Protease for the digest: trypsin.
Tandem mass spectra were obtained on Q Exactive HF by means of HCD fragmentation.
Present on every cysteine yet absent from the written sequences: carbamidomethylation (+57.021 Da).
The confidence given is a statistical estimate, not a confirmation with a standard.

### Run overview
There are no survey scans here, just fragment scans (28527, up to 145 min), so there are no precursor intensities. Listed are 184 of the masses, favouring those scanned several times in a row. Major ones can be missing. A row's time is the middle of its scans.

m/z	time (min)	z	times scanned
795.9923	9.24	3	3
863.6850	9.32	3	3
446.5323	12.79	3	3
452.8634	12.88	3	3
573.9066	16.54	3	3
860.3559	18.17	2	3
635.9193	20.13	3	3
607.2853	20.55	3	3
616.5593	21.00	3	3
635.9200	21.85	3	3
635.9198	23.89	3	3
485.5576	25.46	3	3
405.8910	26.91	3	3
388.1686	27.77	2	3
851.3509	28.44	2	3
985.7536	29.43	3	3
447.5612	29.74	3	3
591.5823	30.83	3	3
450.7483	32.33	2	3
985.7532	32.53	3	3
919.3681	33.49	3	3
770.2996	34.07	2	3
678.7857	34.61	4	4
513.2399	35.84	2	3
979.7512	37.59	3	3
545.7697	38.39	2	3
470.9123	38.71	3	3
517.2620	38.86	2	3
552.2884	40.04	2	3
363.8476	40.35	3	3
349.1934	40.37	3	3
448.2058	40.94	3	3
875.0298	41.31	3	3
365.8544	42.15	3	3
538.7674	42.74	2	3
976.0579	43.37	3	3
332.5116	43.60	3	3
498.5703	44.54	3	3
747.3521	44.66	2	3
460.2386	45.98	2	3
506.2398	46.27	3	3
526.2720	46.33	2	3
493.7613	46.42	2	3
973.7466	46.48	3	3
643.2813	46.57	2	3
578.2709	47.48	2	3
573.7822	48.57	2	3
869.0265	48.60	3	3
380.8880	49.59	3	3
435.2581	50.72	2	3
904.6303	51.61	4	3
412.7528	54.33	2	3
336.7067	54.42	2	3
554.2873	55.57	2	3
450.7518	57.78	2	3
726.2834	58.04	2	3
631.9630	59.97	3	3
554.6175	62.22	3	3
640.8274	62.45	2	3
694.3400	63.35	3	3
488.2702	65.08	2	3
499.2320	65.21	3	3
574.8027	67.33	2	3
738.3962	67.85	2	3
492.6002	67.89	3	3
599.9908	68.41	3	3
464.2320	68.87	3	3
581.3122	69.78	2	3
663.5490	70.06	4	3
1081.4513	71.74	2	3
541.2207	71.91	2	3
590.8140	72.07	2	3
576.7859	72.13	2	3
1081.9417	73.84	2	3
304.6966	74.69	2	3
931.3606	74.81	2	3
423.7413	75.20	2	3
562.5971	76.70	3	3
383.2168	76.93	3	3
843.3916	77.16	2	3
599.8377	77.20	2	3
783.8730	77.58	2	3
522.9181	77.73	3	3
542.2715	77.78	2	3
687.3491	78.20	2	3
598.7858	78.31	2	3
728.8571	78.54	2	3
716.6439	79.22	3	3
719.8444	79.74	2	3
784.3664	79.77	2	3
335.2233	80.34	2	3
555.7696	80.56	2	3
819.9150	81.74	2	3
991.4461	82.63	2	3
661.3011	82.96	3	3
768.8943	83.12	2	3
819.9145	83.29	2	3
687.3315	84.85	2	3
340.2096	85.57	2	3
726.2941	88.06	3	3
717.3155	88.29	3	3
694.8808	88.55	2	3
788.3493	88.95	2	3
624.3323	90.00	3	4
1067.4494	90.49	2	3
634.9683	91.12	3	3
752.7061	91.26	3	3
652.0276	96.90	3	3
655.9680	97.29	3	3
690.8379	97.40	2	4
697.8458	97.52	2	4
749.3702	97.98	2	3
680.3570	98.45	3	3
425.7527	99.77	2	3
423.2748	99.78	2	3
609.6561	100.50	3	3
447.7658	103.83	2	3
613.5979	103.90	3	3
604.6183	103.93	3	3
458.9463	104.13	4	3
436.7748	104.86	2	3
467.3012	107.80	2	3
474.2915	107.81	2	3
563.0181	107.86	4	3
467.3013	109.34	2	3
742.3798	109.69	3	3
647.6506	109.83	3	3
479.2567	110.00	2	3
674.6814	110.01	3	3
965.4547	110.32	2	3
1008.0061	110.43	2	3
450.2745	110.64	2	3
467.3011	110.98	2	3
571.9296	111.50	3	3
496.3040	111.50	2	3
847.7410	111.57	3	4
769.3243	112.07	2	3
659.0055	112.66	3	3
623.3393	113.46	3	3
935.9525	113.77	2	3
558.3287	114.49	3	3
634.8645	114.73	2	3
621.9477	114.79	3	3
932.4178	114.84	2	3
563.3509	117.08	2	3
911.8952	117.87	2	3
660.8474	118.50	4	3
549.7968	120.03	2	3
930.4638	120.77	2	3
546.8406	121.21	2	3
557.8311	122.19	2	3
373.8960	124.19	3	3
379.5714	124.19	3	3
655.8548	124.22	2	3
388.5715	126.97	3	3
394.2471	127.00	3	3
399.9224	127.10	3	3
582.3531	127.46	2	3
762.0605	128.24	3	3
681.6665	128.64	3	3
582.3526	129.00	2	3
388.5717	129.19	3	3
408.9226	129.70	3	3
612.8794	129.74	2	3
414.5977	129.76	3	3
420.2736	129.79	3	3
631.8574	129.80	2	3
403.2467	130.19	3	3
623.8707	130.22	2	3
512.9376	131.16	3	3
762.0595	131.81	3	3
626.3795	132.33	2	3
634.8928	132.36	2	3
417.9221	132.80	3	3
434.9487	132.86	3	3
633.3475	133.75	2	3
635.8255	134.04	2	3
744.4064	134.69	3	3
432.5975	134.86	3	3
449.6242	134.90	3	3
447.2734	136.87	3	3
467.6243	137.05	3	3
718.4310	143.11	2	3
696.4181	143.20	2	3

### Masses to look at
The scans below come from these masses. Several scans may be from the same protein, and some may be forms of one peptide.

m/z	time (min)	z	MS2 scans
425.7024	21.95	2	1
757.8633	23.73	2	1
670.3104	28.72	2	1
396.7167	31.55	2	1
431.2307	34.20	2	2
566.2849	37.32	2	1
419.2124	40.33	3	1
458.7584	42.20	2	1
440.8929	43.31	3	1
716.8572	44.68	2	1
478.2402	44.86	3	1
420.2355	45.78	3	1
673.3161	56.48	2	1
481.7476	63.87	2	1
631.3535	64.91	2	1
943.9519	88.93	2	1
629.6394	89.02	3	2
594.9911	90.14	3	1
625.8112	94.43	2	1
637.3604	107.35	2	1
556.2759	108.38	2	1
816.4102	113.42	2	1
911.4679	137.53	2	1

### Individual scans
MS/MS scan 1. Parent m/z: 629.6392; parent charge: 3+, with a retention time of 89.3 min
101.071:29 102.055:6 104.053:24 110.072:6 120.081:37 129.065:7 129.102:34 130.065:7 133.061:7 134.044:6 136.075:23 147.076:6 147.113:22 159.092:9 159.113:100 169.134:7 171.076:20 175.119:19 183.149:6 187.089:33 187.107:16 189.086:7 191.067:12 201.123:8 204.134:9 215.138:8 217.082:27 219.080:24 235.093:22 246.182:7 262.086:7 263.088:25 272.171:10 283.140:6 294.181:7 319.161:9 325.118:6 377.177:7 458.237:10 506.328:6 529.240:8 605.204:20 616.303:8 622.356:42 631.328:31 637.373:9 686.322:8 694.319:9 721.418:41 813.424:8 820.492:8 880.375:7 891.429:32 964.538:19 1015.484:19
Ranking:
#1 MMTSDTQQGSVVGTFAVK (90%)
Matched peaks:
147.113 y1
246.182 y2
159.113 y3²⁺
622.356 y6
721.418 y7
820.492 y8
964.538 y10
263.088 b2
129.102 y1-H2O
235.093 a2
101.071 imm. Q
104.053 imm. M
120.081 imm. F

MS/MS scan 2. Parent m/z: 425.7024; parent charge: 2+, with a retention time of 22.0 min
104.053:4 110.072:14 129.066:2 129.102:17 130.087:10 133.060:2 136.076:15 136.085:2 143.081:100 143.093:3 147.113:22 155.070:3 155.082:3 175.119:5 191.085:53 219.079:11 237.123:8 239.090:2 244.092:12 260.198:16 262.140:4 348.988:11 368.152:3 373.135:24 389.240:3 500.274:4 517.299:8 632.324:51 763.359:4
Ranking:
#1 SMDQEIK (99%)
Source protein: Keratin, type II cytoskeletal 71 (KRT71, Q3SY84) (or a close relative), a common contaminant
Matched peaks:
147.113 y1
260.198 y2
389.240 y3
517.299 y4
632.324 y5
763.359 y6
219.079 b2
129.102 y1-H2O
130.087 y1-NH3
500.274 y4-NH3
191.085 a2
244.092 int(DQ)
373.135 int(DQE)
104.053 imm. M

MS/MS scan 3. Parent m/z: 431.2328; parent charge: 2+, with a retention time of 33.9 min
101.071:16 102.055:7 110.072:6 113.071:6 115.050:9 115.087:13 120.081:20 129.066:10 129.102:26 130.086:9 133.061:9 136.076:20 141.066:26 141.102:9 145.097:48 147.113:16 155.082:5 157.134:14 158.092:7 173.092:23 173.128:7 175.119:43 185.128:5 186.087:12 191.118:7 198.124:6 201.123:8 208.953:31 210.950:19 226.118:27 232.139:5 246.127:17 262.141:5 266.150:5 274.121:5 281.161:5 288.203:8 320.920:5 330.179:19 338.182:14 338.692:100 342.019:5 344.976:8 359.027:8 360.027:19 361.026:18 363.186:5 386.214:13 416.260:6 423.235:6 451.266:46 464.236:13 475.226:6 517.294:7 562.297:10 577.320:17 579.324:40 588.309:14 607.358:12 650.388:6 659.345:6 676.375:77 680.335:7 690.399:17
Ranking:
#1 GGAPQIYR (99%)
Matched peaks:
175.119 y1
338.182 y2
451.266 y3
579.324 y4
676.375 y5
338.692 y5²⁺
115.050 b2
186.087 b3
562.297 y4-NH3
659.345 y5-NH3
330.179 y5-NH3²⁺
158.092 a3
226.118 int(GAP)
101.071 imm. Q
136.076 imm. Y

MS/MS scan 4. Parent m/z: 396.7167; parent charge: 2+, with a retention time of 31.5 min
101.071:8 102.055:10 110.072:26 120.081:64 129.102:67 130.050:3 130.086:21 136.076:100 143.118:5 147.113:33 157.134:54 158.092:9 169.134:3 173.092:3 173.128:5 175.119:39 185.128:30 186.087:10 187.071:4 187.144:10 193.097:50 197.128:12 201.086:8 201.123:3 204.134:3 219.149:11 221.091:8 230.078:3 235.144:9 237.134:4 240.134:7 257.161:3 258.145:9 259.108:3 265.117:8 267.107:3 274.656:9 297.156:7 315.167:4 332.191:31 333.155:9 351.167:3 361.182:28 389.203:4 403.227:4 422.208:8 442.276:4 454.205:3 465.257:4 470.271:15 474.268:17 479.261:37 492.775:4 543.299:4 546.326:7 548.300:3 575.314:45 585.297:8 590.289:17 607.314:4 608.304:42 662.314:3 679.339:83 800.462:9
Ranking:
#1 IAEFGQK (98%)
Matched peaks:
147.113 y1
332.191 y3
479.261 y4
240.134 y4²⁺
608.304 y5
679.339 y6
185.128 b2
129.102 y1-H2O
130.086 y1-NH3
257.161 y2-H2O
258.145 y2-NH3
315.167 y3-NH3
590.289 y5-H2O
662.314 y6-NH3
157.134 a2
158.092 int(GQ-CO)
173.092 int(AE-CO)
186.087 int(GQ)
201.086 int(AE)
333.155 int(FGQ)
101.071 imm. Q
102.055 imm. E
120.081 imm. F

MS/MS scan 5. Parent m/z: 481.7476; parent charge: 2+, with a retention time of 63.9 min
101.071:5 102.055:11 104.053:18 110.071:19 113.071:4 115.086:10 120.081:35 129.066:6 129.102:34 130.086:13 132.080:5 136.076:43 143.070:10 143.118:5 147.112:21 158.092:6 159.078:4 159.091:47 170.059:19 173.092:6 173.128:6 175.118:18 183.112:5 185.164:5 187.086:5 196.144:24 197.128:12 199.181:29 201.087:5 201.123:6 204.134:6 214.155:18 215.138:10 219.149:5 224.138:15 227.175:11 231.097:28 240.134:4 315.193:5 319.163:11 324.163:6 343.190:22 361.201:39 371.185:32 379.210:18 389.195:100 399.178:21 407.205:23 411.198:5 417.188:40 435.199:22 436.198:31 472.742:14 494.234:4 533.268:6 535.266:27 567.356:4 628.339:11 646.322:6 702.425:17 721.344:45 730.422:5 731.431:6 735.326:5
Ranking:
#1 QLWVTCR (98%)
Matched peaks:
175.118 y1
436.198 y3
535.266 y4
721.344 y5
628.339 b5
158.092 y1-NH3
224.138 b2-H2O
411.198 b3-NH3
101.071 a1
214.155 a2
472.742 p-H2O²⁺
159.091 imm. W

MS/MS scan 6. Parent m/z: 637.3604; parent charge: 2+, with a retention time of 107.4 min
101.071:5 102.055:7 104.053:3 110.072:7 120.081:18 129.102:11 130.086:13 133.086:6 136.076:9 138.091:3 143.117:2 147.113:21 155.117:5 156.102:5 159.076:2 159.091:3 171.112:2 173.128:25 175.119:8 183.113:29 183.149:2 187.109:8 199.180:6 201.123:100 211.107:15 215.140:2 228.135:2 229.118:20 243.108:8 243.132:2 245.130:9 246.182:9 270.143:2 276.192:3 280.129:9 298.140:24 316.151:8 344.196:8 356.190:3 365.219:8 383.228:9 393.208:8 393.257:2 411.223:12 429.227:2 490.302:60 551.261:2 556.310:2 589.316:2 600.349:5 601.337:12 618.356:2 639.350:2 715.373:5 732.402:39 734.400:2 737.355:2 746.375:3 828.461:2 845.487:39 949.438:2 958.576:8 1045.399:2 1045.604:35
Ranking:
#1 EVSLLNQPFVK (99%)
Matched peaks:
147.113 y1
246.182 y2
490.302 y4
618.356 y5
732.402 y6
845.487 y7
958.576 y8
1045.604 y9
229.118 b2
316.151 b3
129.102 y1-H2O
130.086 y1-NH3
601.337 y5-NH3
715.373 y6-NH3
828.461 y7-NH3
211.107 b2-H2O
298.140 b3-H2O
411.223 b4-H2O
102.055 a1
201.123 a2
187.109 int(VS)
228.135 int(LN)
243.108 int(NQ)
245.130 int(PF)
344.196 int(PFV)
356.190 int(LNQ)
101.071 imm. Q
120.081 imm. F

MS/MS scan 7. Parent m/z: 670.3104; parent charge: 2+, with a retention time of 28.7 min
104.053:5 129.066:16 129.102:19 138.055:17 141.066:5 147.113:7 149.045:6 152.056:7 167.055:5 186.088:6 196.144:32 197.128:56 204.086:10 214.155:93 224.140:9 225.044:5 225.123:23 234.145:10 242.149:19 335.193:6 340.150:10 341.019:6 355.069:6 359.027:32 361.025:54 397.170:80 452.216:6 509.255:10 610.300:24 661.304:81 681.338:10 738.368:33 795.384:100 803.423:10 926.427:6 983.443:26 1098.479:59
Ranking:
#1 QIDGMGGATSSTSK (99%)
Matched peaks:
147.113 y1
234.145 y2
335.193 y3
509.255 y5
610.300 y6
681.338 y7
738.368 y8
795.384 y9
926.427 y10
983.443 y11
1098.479 y12
242.149 b2
129.102 y1-H2O
224.140 b2-H2O
225.123 b2-NH3
340.150 b3-NH3
397.170 b4-NH3
214.155 a2
661.304 p-H2O²⁺
129.066 int(GA)
186.088 int(GGA)
104.053 imm. M

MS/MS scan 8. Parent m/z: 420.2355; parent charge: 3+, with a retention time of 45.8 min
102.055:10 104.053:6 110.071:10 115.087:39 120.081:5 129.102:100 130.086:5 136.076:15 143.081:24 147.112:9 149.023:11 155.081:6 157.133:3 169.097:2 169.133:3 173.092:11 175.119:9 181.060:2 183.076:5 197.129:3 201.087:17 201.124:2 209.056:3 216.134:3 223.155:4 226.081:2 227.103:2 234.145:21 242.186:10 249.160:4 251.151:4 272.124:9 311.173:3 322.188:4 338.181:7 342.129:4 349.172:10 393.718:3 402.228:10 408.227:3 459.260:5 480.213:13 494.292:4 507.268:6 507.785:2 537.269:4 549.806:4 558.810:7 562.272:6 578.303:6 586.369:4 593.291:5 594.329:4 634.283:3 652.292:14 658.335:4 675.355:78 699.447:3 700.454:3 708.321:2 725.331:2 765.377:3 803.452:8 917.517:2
Ranking:
#1 AAEALKPAGQFR (99%)
Matched peaks:
175.119 y1
322.188 y2
507.268 y4
578.303 y5
675.355 y6
338.181 y6²⁺
803.452 y7
402.228 y7²⁺
494.292 y9²⁺
558.810 y10²⁺
594.329 y11²⁺
143.081 b2
272.124 b3
658.335 y6-NH3
393.718 y7-NH3²⁺
549.806 y10-H2O²⁺
115.087 a2
102.055 imm. E
120.081 imm. F

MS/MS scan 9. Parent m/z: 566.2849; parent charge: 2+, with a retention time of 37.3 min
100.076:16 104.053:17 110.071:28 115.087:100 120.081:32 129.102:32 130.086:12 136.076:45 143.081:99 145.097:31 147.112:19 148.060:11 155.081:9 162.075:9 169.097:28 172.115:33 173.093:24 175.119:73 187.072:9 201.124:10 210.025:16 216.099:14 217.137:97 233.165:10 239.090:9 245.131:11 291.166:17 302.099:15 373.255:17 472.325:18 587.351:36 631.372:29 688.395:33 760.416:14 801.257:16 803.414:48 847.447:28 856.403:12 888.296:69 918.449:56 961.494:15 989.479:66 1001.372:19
Ranking:
#1 AAADDTDVVVR (99%)
Matched peaks:
175.119 y1
373.255 y3
472.325 y4
587.351 y5
688.395 y6
803.414 y7
918.449 y8
989.479 y9
143.081 b2
115.087 a2
187.072 int(AD)
302.099 int(ADD)

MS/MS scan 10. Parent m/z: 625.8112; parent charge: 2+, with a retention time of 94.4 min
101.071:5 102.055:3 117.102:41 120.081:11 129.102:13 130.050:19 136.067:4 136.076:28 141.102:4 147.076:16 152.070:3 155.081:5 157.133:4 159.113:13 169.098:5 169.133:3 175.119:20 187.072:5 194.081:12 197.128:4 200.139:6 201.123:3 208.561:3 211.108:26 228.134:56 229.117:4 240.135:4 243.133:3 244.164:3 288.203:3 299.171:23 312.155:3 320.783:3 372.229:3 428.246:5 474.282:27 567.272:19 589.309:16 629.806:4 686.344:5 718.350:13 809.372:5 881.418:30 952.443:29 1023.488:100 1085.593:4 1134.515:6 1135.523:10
Ranking:
#1 VQAAYEDWLR (99%)
Matched peaks:
175.119 y1
288.203 y2
474.282 y3
589.309 y4
718.350 y5
881.418 y6
952.443 y7
1023.488 y8
228.134 b2
299.171 b3
1134.515 y9-NH3
567.272 y9-H2O²⁺
211.108 b2-NH3
200.139 a2
101.071 imm. Q
102.055 imm. E
136.076 imm. Y

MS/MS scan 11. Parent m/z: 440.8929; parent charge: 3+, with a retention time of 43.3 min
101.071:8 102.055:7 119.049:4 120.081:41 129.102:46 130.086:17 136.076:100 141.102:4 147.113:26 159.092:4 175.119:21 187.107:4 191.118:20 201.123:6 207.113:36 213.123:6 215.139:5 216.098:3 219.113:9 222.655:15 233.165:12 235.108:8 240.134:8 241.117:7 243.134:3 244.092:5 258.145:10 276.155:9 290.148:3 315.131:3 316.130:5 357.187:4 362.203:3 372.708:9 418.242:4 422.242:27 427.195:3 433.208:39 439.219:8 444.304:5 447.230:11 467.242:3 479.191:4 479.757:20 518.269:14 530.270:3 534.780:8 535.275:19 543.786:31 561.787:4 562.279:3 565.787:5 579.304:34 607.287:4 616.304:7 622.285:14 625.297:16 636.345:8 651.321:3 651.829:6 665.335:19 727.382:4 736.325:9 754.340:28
Ranking:
#1 YAQDVANDIRR (99%)
Matched peaks:
175.119 y1
444.304 y3
222.655 y3²⁺
372.708 y6²⁺
422.242 y7²⁺
479.757 y8²⁺
543.786 y9²⁺
579.304 y10²⁺
235.108 b2
727.382 y6-NH3
534.780 y9-H2O²⁺
535.275 y9-NH3²⁺
207.113 a2
216.098 int(QD-CO)
244.092 int(QD)
315.131 int(AQD)
101.071 imm. Q
136.076 imm. Y

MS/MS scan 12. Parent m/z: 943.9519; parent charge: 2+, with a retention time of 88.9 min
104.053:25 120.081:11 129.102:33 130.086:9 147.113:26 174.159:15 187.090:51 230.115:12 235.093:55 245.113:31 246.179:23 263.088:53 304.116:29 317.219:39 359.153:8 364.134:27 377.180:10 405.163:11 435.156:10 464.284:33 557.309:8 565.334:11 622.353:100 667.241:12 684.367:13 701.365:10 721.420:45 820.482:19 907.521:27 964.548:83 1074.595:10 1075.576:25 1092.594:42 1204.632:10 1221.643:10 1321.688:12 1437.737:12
Same neutral mass as scan 1, at another charge and at about the same time. Recurring here: scan 1's b2, y1, y2, y6, y7, y8 and y10.
Ranking:
#1 MMTSDTQQGSVVGTFAVK (99%)
Matched peaks:
147.113 y1
246.179 y2
317.219 y3
464.284 y4
565.334 y5
622.353 y6
721.420 y7
820.482 y8
907.521 y9
964.548 y10
1092.594 y11
1321.688 y13
263.088 b2
364.134 b3
667.241 b6
129.102 y1-H2O
130.086 y1-NH3
1074.595 y11-H2O
1075.576 y11-NH3
235.093 a2
377.180 int(GTFA)
405.163 int(TSDT)
104.053 imm. M
120.081 imm. F

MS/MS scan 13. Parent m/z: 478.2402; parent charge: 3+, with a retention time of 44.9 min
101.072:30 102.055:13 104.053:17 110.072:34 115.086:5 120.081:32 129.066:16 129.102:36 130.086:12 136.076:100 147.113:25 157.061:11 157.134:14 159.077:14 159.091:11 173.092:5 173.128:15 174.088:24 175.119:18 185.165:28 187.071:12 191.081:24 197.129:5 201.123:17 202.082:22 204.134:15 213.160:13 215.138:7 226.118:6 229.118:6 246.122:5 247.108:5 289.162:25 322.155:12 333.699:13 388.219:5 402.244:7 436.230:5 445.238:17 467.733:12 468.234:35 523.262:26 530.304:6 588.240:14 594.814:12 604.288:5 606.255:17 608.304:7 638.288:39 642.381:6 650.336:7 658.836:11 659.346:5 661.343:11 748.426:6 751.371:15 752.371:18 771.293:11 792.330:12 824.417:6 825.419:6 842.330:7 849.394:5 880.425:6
Ranking:
#1 VLDPQSGQYGPSGK (99%)
Matched peaks:
147.113 y1
204.134 y2
388.219 y4
445.238 y5
608.304 y6
880.425 y9
213.160 b2
825.419 b8
129.102 y1-H2O
130.086 y1-NH3
185.165 a2
101.072 imm. Q
136.076 imm. Y

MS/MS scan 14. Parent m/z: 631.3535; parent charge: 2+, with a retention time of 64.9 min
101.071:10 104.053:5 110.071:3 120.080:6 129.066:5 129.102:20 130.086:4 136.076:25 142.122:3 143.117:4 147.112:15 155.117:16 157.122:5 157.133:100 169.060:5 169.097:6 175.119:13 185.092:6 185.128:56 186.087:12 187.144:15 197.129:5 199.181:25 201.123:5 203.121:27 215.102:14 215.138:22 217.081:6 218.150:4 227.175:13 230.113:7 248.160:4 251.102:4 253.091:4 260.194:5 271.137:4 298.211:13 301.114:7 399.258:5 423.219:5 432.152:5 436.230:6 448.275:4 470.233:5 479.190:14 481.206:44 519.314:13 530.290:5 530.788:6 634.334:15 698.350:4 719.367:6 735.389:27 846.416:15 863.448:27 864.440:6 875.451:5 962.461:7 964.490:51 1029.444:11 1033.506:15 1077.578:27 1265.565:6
Ranking:
#1 AILTQTDASLTK (99%)
Matched peaks:
147.112 y1
248.160 y2
448.275 y4
519.314 y5
634.334 y6
735.389 y7
863.448 y8
964.490 y9
1077.578 y10
185.128 b2
298.211 b3
399.258 b4
129.102 y1-H2O
130.086 y1-NH3
846.416 y8-NH3
423.219 y8-H2O²⁺
530.290 y10-H2O²⁺
157.133 a2
187.144 int(LT-CO)
197.129 int(LT-H2O)
199.181 int(IL-CO)
201.123 int(SL)
215.138 int(LT)
217.081 int(TD)
227.175 int(IL)
230.113 int(TQ)
101.071 imm. Q
530.788 y10-H2O²⁺ isotope

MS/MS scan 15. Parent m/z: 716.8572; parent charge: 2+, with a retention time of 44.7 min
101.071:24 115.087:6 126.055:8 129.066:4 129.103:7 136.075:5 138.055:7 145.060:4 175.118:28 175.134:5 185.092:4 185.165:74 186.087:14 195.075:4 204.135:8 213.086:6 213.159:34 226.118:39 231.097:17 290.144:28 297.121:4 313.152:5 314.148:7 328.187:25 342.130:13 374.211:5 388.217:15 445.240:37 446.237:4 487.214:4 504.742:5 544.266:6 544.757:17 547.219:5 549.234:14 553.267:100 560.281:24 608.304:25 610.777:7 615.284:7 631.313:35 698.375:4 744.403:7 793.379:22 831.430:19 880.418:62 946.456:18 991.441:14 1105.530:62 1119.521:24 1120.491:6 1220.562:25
The same neutral mass as scan 13, at another charge and at about the same time. Shared peaks include scan 13's b2, y2, y4, y5, y6 and y9.
Ranking:
#1 VLDPQSGQYGPSGK (99%)
Matched peaks:
204.135 y2
388.217 y4
445.240 y5
608.304 y6
793.379 y8
880.418 y9
504.742 y10²⁺
1105.530 y11
553.267 y11²⁺
1220.562 y12
610.777 y12²⁺
213.159 b2
328.187 b3
129.103 y1-H2O
991.441 y10-NH3
544.266 y11-H2O²⁺
544.757 y11-NH3²⁺
185.165 a2
145.060 int(SG)
185.092 int(PS)
186.087 int(GQ)
213.086 int(DP)
226.118 int(PQ)
313.152 int(PQS)
101.071 imm. Q
136.075 imm. Y

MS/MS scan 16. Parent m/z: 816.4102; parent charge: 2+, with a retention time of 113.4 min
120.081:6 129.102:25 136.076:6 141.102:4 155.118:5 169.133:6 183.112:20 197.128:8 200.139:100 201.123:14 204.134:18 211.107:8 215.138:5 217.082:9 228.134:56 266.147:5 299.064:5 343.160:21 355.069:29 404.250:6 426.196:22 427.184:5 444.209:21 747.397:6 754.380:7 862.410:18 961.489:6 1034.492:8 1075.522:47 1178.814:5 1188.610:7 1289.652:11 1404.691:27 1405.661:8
Ranking:
#1 NLDTINVDDLDSLKG (99%)
Matched peaks:
204.134 y2
404.250 y4
747.397 y7
862.410 y8
961.489 y9
1075.522 y10
1188.610 y11
1289.652 y12
1404.691 y13
228.134 b2
343.160 b3
444.209 b4
211.107 b2-NH3
426.196 b4-H2O
427.184 b4-NH3
200.139 a2
183.112 int(SL-H2O)
197.128 int(TI-H2O)
201.123 int(SL)
215.138 int(TI)
217.082 int(DT)

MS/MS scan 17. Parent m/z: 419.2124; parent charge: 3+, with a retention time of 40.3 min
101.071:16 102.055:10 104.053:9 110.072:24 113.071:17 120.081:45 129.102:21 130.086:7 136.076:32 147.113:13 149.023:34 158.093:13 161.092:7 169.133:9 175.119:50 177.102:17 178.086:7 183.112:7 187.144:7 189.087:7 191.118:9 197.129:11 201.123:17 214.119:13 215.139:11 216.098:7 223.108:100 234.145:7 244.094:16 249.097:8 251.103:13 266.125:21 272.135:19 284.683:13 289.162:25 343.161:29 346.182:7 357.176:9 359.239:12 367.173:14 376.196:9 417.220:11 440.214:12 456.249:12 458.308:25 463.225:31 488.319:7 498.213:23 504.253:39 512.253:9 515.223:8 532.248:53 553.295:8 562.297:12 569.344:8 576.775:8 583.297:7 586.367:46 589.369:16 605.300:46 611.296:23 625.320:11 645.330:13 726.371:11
Ranking:
#1 HQTMLINENR (99%)
Matched peaks:
175.119 y1
289.162 y2
532.248 y4
645.330 y5
266.125 b2
367.173 b3
498.213 b4
611.296 b5
158.093 y1-NH3
272.135 y2-NH3
515.223 y4-NH3
249.097 b2-NH3
346.182 int(TML)
357.176 int(INE)
101.071 imm. Q
102.055 imm. E
104.053 imm. M
110.072 imm. H

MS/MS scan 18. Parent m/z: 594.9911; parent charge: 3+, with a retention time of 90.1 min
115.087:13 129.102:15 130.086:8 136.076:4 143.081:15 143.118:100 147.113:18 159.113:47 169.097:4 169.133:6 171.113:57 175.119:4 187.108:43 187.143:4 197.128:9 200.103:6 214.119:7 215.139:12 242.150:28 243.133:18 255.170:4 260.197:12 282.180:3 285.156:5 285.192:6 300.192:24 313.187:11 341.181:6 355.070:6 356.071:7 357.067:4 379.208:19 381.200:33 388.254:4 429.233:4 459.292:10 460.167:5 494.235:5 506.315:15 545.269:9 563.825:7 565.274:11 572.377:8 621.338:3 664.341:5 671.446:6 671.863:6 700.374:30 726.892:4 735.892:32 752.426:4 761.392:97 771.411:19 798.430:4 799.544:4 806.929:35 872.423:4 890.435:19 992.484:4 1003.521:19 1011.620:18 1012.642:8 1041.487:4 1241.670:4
Ranking:
#1 AVAAAGTDDPDKVIAQLK (99%)
Matched peaks:
147.113 y1
260.197 y2
388.254 y3
459.292 y4
572.377 y5
671.446 y6
799.544 y7
1011.620 y9
506.315 y9²⁺
563.825 y10²⁺
1241.670 y11
621.338 y11²⁺
671.863 y12²⁺
700.374 y13²⁺
735.892 y14²⁺
771.411 y15²⁺
806.929 y16²⁺
171.113 b2
242.150 b3
313.187 b4
129.102 y1-H2O
130.086 y1-NH3
726.892 y14-H2O²⁺
143.118 a2
285.192 a4
115.087 int(AA-CO)
143.081 int(AA)
200.103 int(AQ)
214.119 int(AAA)
341.181 int(PDK)

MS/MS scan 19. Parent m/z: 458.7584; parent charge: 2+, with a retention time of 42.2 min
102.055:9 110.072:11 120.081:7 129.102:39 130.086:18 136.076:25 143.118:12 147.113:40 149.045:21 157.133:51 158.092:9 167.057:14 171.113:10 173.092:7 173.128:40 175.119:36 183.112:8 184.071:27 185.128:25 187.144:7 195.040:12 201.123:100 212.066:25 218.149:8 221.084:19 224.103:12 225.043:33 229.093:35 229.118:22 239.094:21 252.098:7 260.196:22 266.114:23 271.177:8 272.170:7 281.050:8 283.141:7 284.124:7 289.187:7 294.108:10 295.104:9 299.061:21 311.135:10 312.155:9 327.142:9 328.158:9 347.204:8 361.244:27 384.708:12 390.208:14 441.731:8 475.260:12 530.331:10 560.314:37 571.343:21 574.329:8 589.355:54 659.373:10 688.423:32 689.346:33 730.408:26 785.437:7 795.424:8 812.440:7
Ranking:
#1 NNVEVTLK (98%)
Matched peaks:
147.113 y1
260.196 y2
361.244 y3
589.355 y5
688.423 y6
229.093 b2
328.158 b3
129.102 y1-H2O
130.086 y1-NH3
571.343 y5-H2O
785.437 y7-NH3
212.066 b2-NH3
311.135 b3-NH3
102.055 imm. E

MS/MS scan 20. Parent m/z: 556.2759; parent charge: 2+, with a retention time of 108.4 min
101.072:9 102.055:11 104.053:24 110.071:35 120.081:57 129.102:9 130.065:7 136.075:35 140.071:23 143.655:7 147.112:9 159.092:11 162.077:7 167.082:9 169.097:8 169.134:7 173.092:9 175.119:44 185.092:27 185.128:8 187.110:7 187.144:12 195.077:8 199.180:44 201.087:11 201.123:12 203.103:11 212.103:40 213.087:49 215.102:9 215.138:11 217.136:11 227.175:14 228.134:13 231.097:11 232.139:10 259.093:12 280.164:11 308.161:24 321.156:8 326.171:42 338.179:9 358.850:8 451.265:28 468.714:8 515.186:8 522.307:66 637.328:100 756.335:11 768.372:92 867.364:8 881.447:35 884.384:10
Ranking:
#1 ETLMDALYR (99%)
Matched peaks:
175.119 y1
338.179 y2
451.265 y3
522.307 y4
637.328 y5
768.372 y6
881.447 y7
231.097 b2
321.156 y2-NH3
213.087 b2-H2O
326.171 b3-H2O
102.055 a1
203.103 a2
185.128 int(AL)
187.144 int(TL-CO)
215.138 int(TL)
104.053 imm. M
136.075 imm. Y

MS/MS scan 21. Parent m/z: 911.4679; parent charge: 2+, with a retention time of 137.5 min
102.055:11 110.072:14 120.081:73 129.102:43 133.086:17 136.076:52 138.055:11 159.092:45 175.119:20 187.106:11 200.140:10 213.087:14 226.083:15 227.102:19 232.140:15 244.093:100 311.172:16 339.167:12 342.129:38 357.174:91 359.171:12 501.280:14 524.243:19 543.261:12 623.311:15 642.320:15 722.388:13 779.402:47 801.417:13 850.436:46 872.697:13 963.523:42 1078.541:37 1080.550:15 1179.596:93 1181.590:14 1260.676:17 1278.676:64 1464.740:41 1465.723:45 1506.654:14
Ranking:
#1 ENIWVTDLAGVVYEGR as its M+1 isotope (99%)
Matched peaks:
175.119 y1
232.140 y2
524.243 y4
623.311 y5
722.388 y6
779.402 y7
850.436 y8
963.523 y9
1078.541 y10
1179.596 y11
1278.676 y12
1464.740 y13
244.093 b2
357.174 b3
543.261 b4
642.320 b5
1260.676 y12-H2O
226.083 b2-H2O
339.167 b3-H2O
1181.590 b11-NH3
102.055 a1
136.076 imm. Y
159.092 imm. W

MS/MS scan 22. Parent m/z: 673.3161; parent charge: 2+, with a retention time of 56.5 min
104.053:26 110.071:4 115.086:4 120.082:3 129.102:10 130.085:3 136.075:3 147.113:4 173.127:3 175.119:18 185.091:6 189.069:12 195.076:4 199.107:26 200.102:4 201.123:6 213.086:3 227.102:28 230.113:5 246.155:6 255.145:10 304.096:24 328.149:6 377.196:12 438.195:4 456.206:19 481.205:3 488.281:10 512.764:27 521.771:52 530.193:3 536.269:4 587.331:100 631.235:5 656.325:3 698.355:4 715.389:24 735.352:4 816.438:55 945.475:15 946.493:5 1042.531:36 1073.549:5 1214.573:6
Ranking:
#1 MGDPETQPIMAR (99%)
Matched peaks:
175.119 y1
246.155 y2
377.196 y3
587.331 y5
715.389 y6
816.438 y7
945.475 y8
1042.531 y9
521.771 y9²⁺
1214.573 y11
189.069 b2
304.096 b3
530.193 b5
631.235 b6
512.764 y9-H2O²⁺
185.091 int(DP-CO)
199.107 int(PE-CO)
213.086 int(DP)
227.102 int(PE)
230.113 int(TQ)
328.149 int(PET)
456.206 int(PETQ)
104.053 imm. M

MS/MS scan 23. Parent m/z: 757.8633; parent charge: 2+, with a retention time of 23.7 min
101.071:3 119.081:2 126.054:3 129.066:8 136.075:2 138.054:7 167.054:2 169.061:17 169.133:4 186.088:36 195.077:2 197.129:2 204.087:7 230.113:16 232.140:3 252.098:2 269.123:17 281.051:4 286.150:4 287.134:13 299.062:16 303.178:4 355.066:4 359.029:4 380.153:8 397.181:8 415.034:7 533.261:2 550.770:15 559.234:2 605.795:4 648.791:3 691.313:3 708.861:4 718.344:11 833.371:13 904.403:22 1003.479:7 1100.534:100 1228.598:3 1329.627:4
Ranking: no peptide assigned

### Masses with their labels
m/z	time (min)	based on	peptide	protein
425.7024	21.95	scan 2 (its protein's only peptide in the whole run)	SMDQEIK	KRT71 (or a close relative), a contaminant (rests on one peptide)
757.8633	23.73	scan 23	not assigned	-
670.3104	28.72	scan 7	QIDGMGGATSSTSK	-
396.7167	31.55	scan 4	IAEFGQK	-
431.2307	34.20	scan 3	GGAPQIYR	-
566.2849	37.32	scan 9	AAADDTDVVVR	-
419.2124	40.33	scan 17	HQTMLINENR	-
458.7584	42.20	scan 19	NNVEVTLK	-
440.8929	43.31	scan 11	YAQDVANDIRR	-
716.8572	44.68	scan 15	VLDPQSGQYGPSGK	-
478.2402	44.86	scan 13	VLDPQSGQYGPSGK	-
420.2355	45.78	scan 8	AAEALKPAGQFR	-
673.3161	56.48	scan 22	MGDPETQPIMAR	-
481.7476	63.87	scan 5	QLWVTCR	-
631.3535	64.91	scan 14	AILTQTDASLTK	-
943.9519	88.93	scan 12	MMTSDTQQGSVVGTFAVK	-
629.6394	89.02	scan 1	MMTSDTQQGSVVGTFAVK	-
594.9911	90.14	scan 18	AVAAAGTDDPDKVIAQLK	-
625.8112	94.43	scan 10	VQAAYEDWLR	-
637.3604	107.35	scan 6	EVSLLNQPFVK	-
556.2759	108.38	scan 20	ETLMDALYR	-
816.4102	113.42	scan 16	NLDTINVDDLDSLKG	-
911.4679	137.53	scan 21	ENIWVTDLAGVVYEGR as its M+1 isotope	-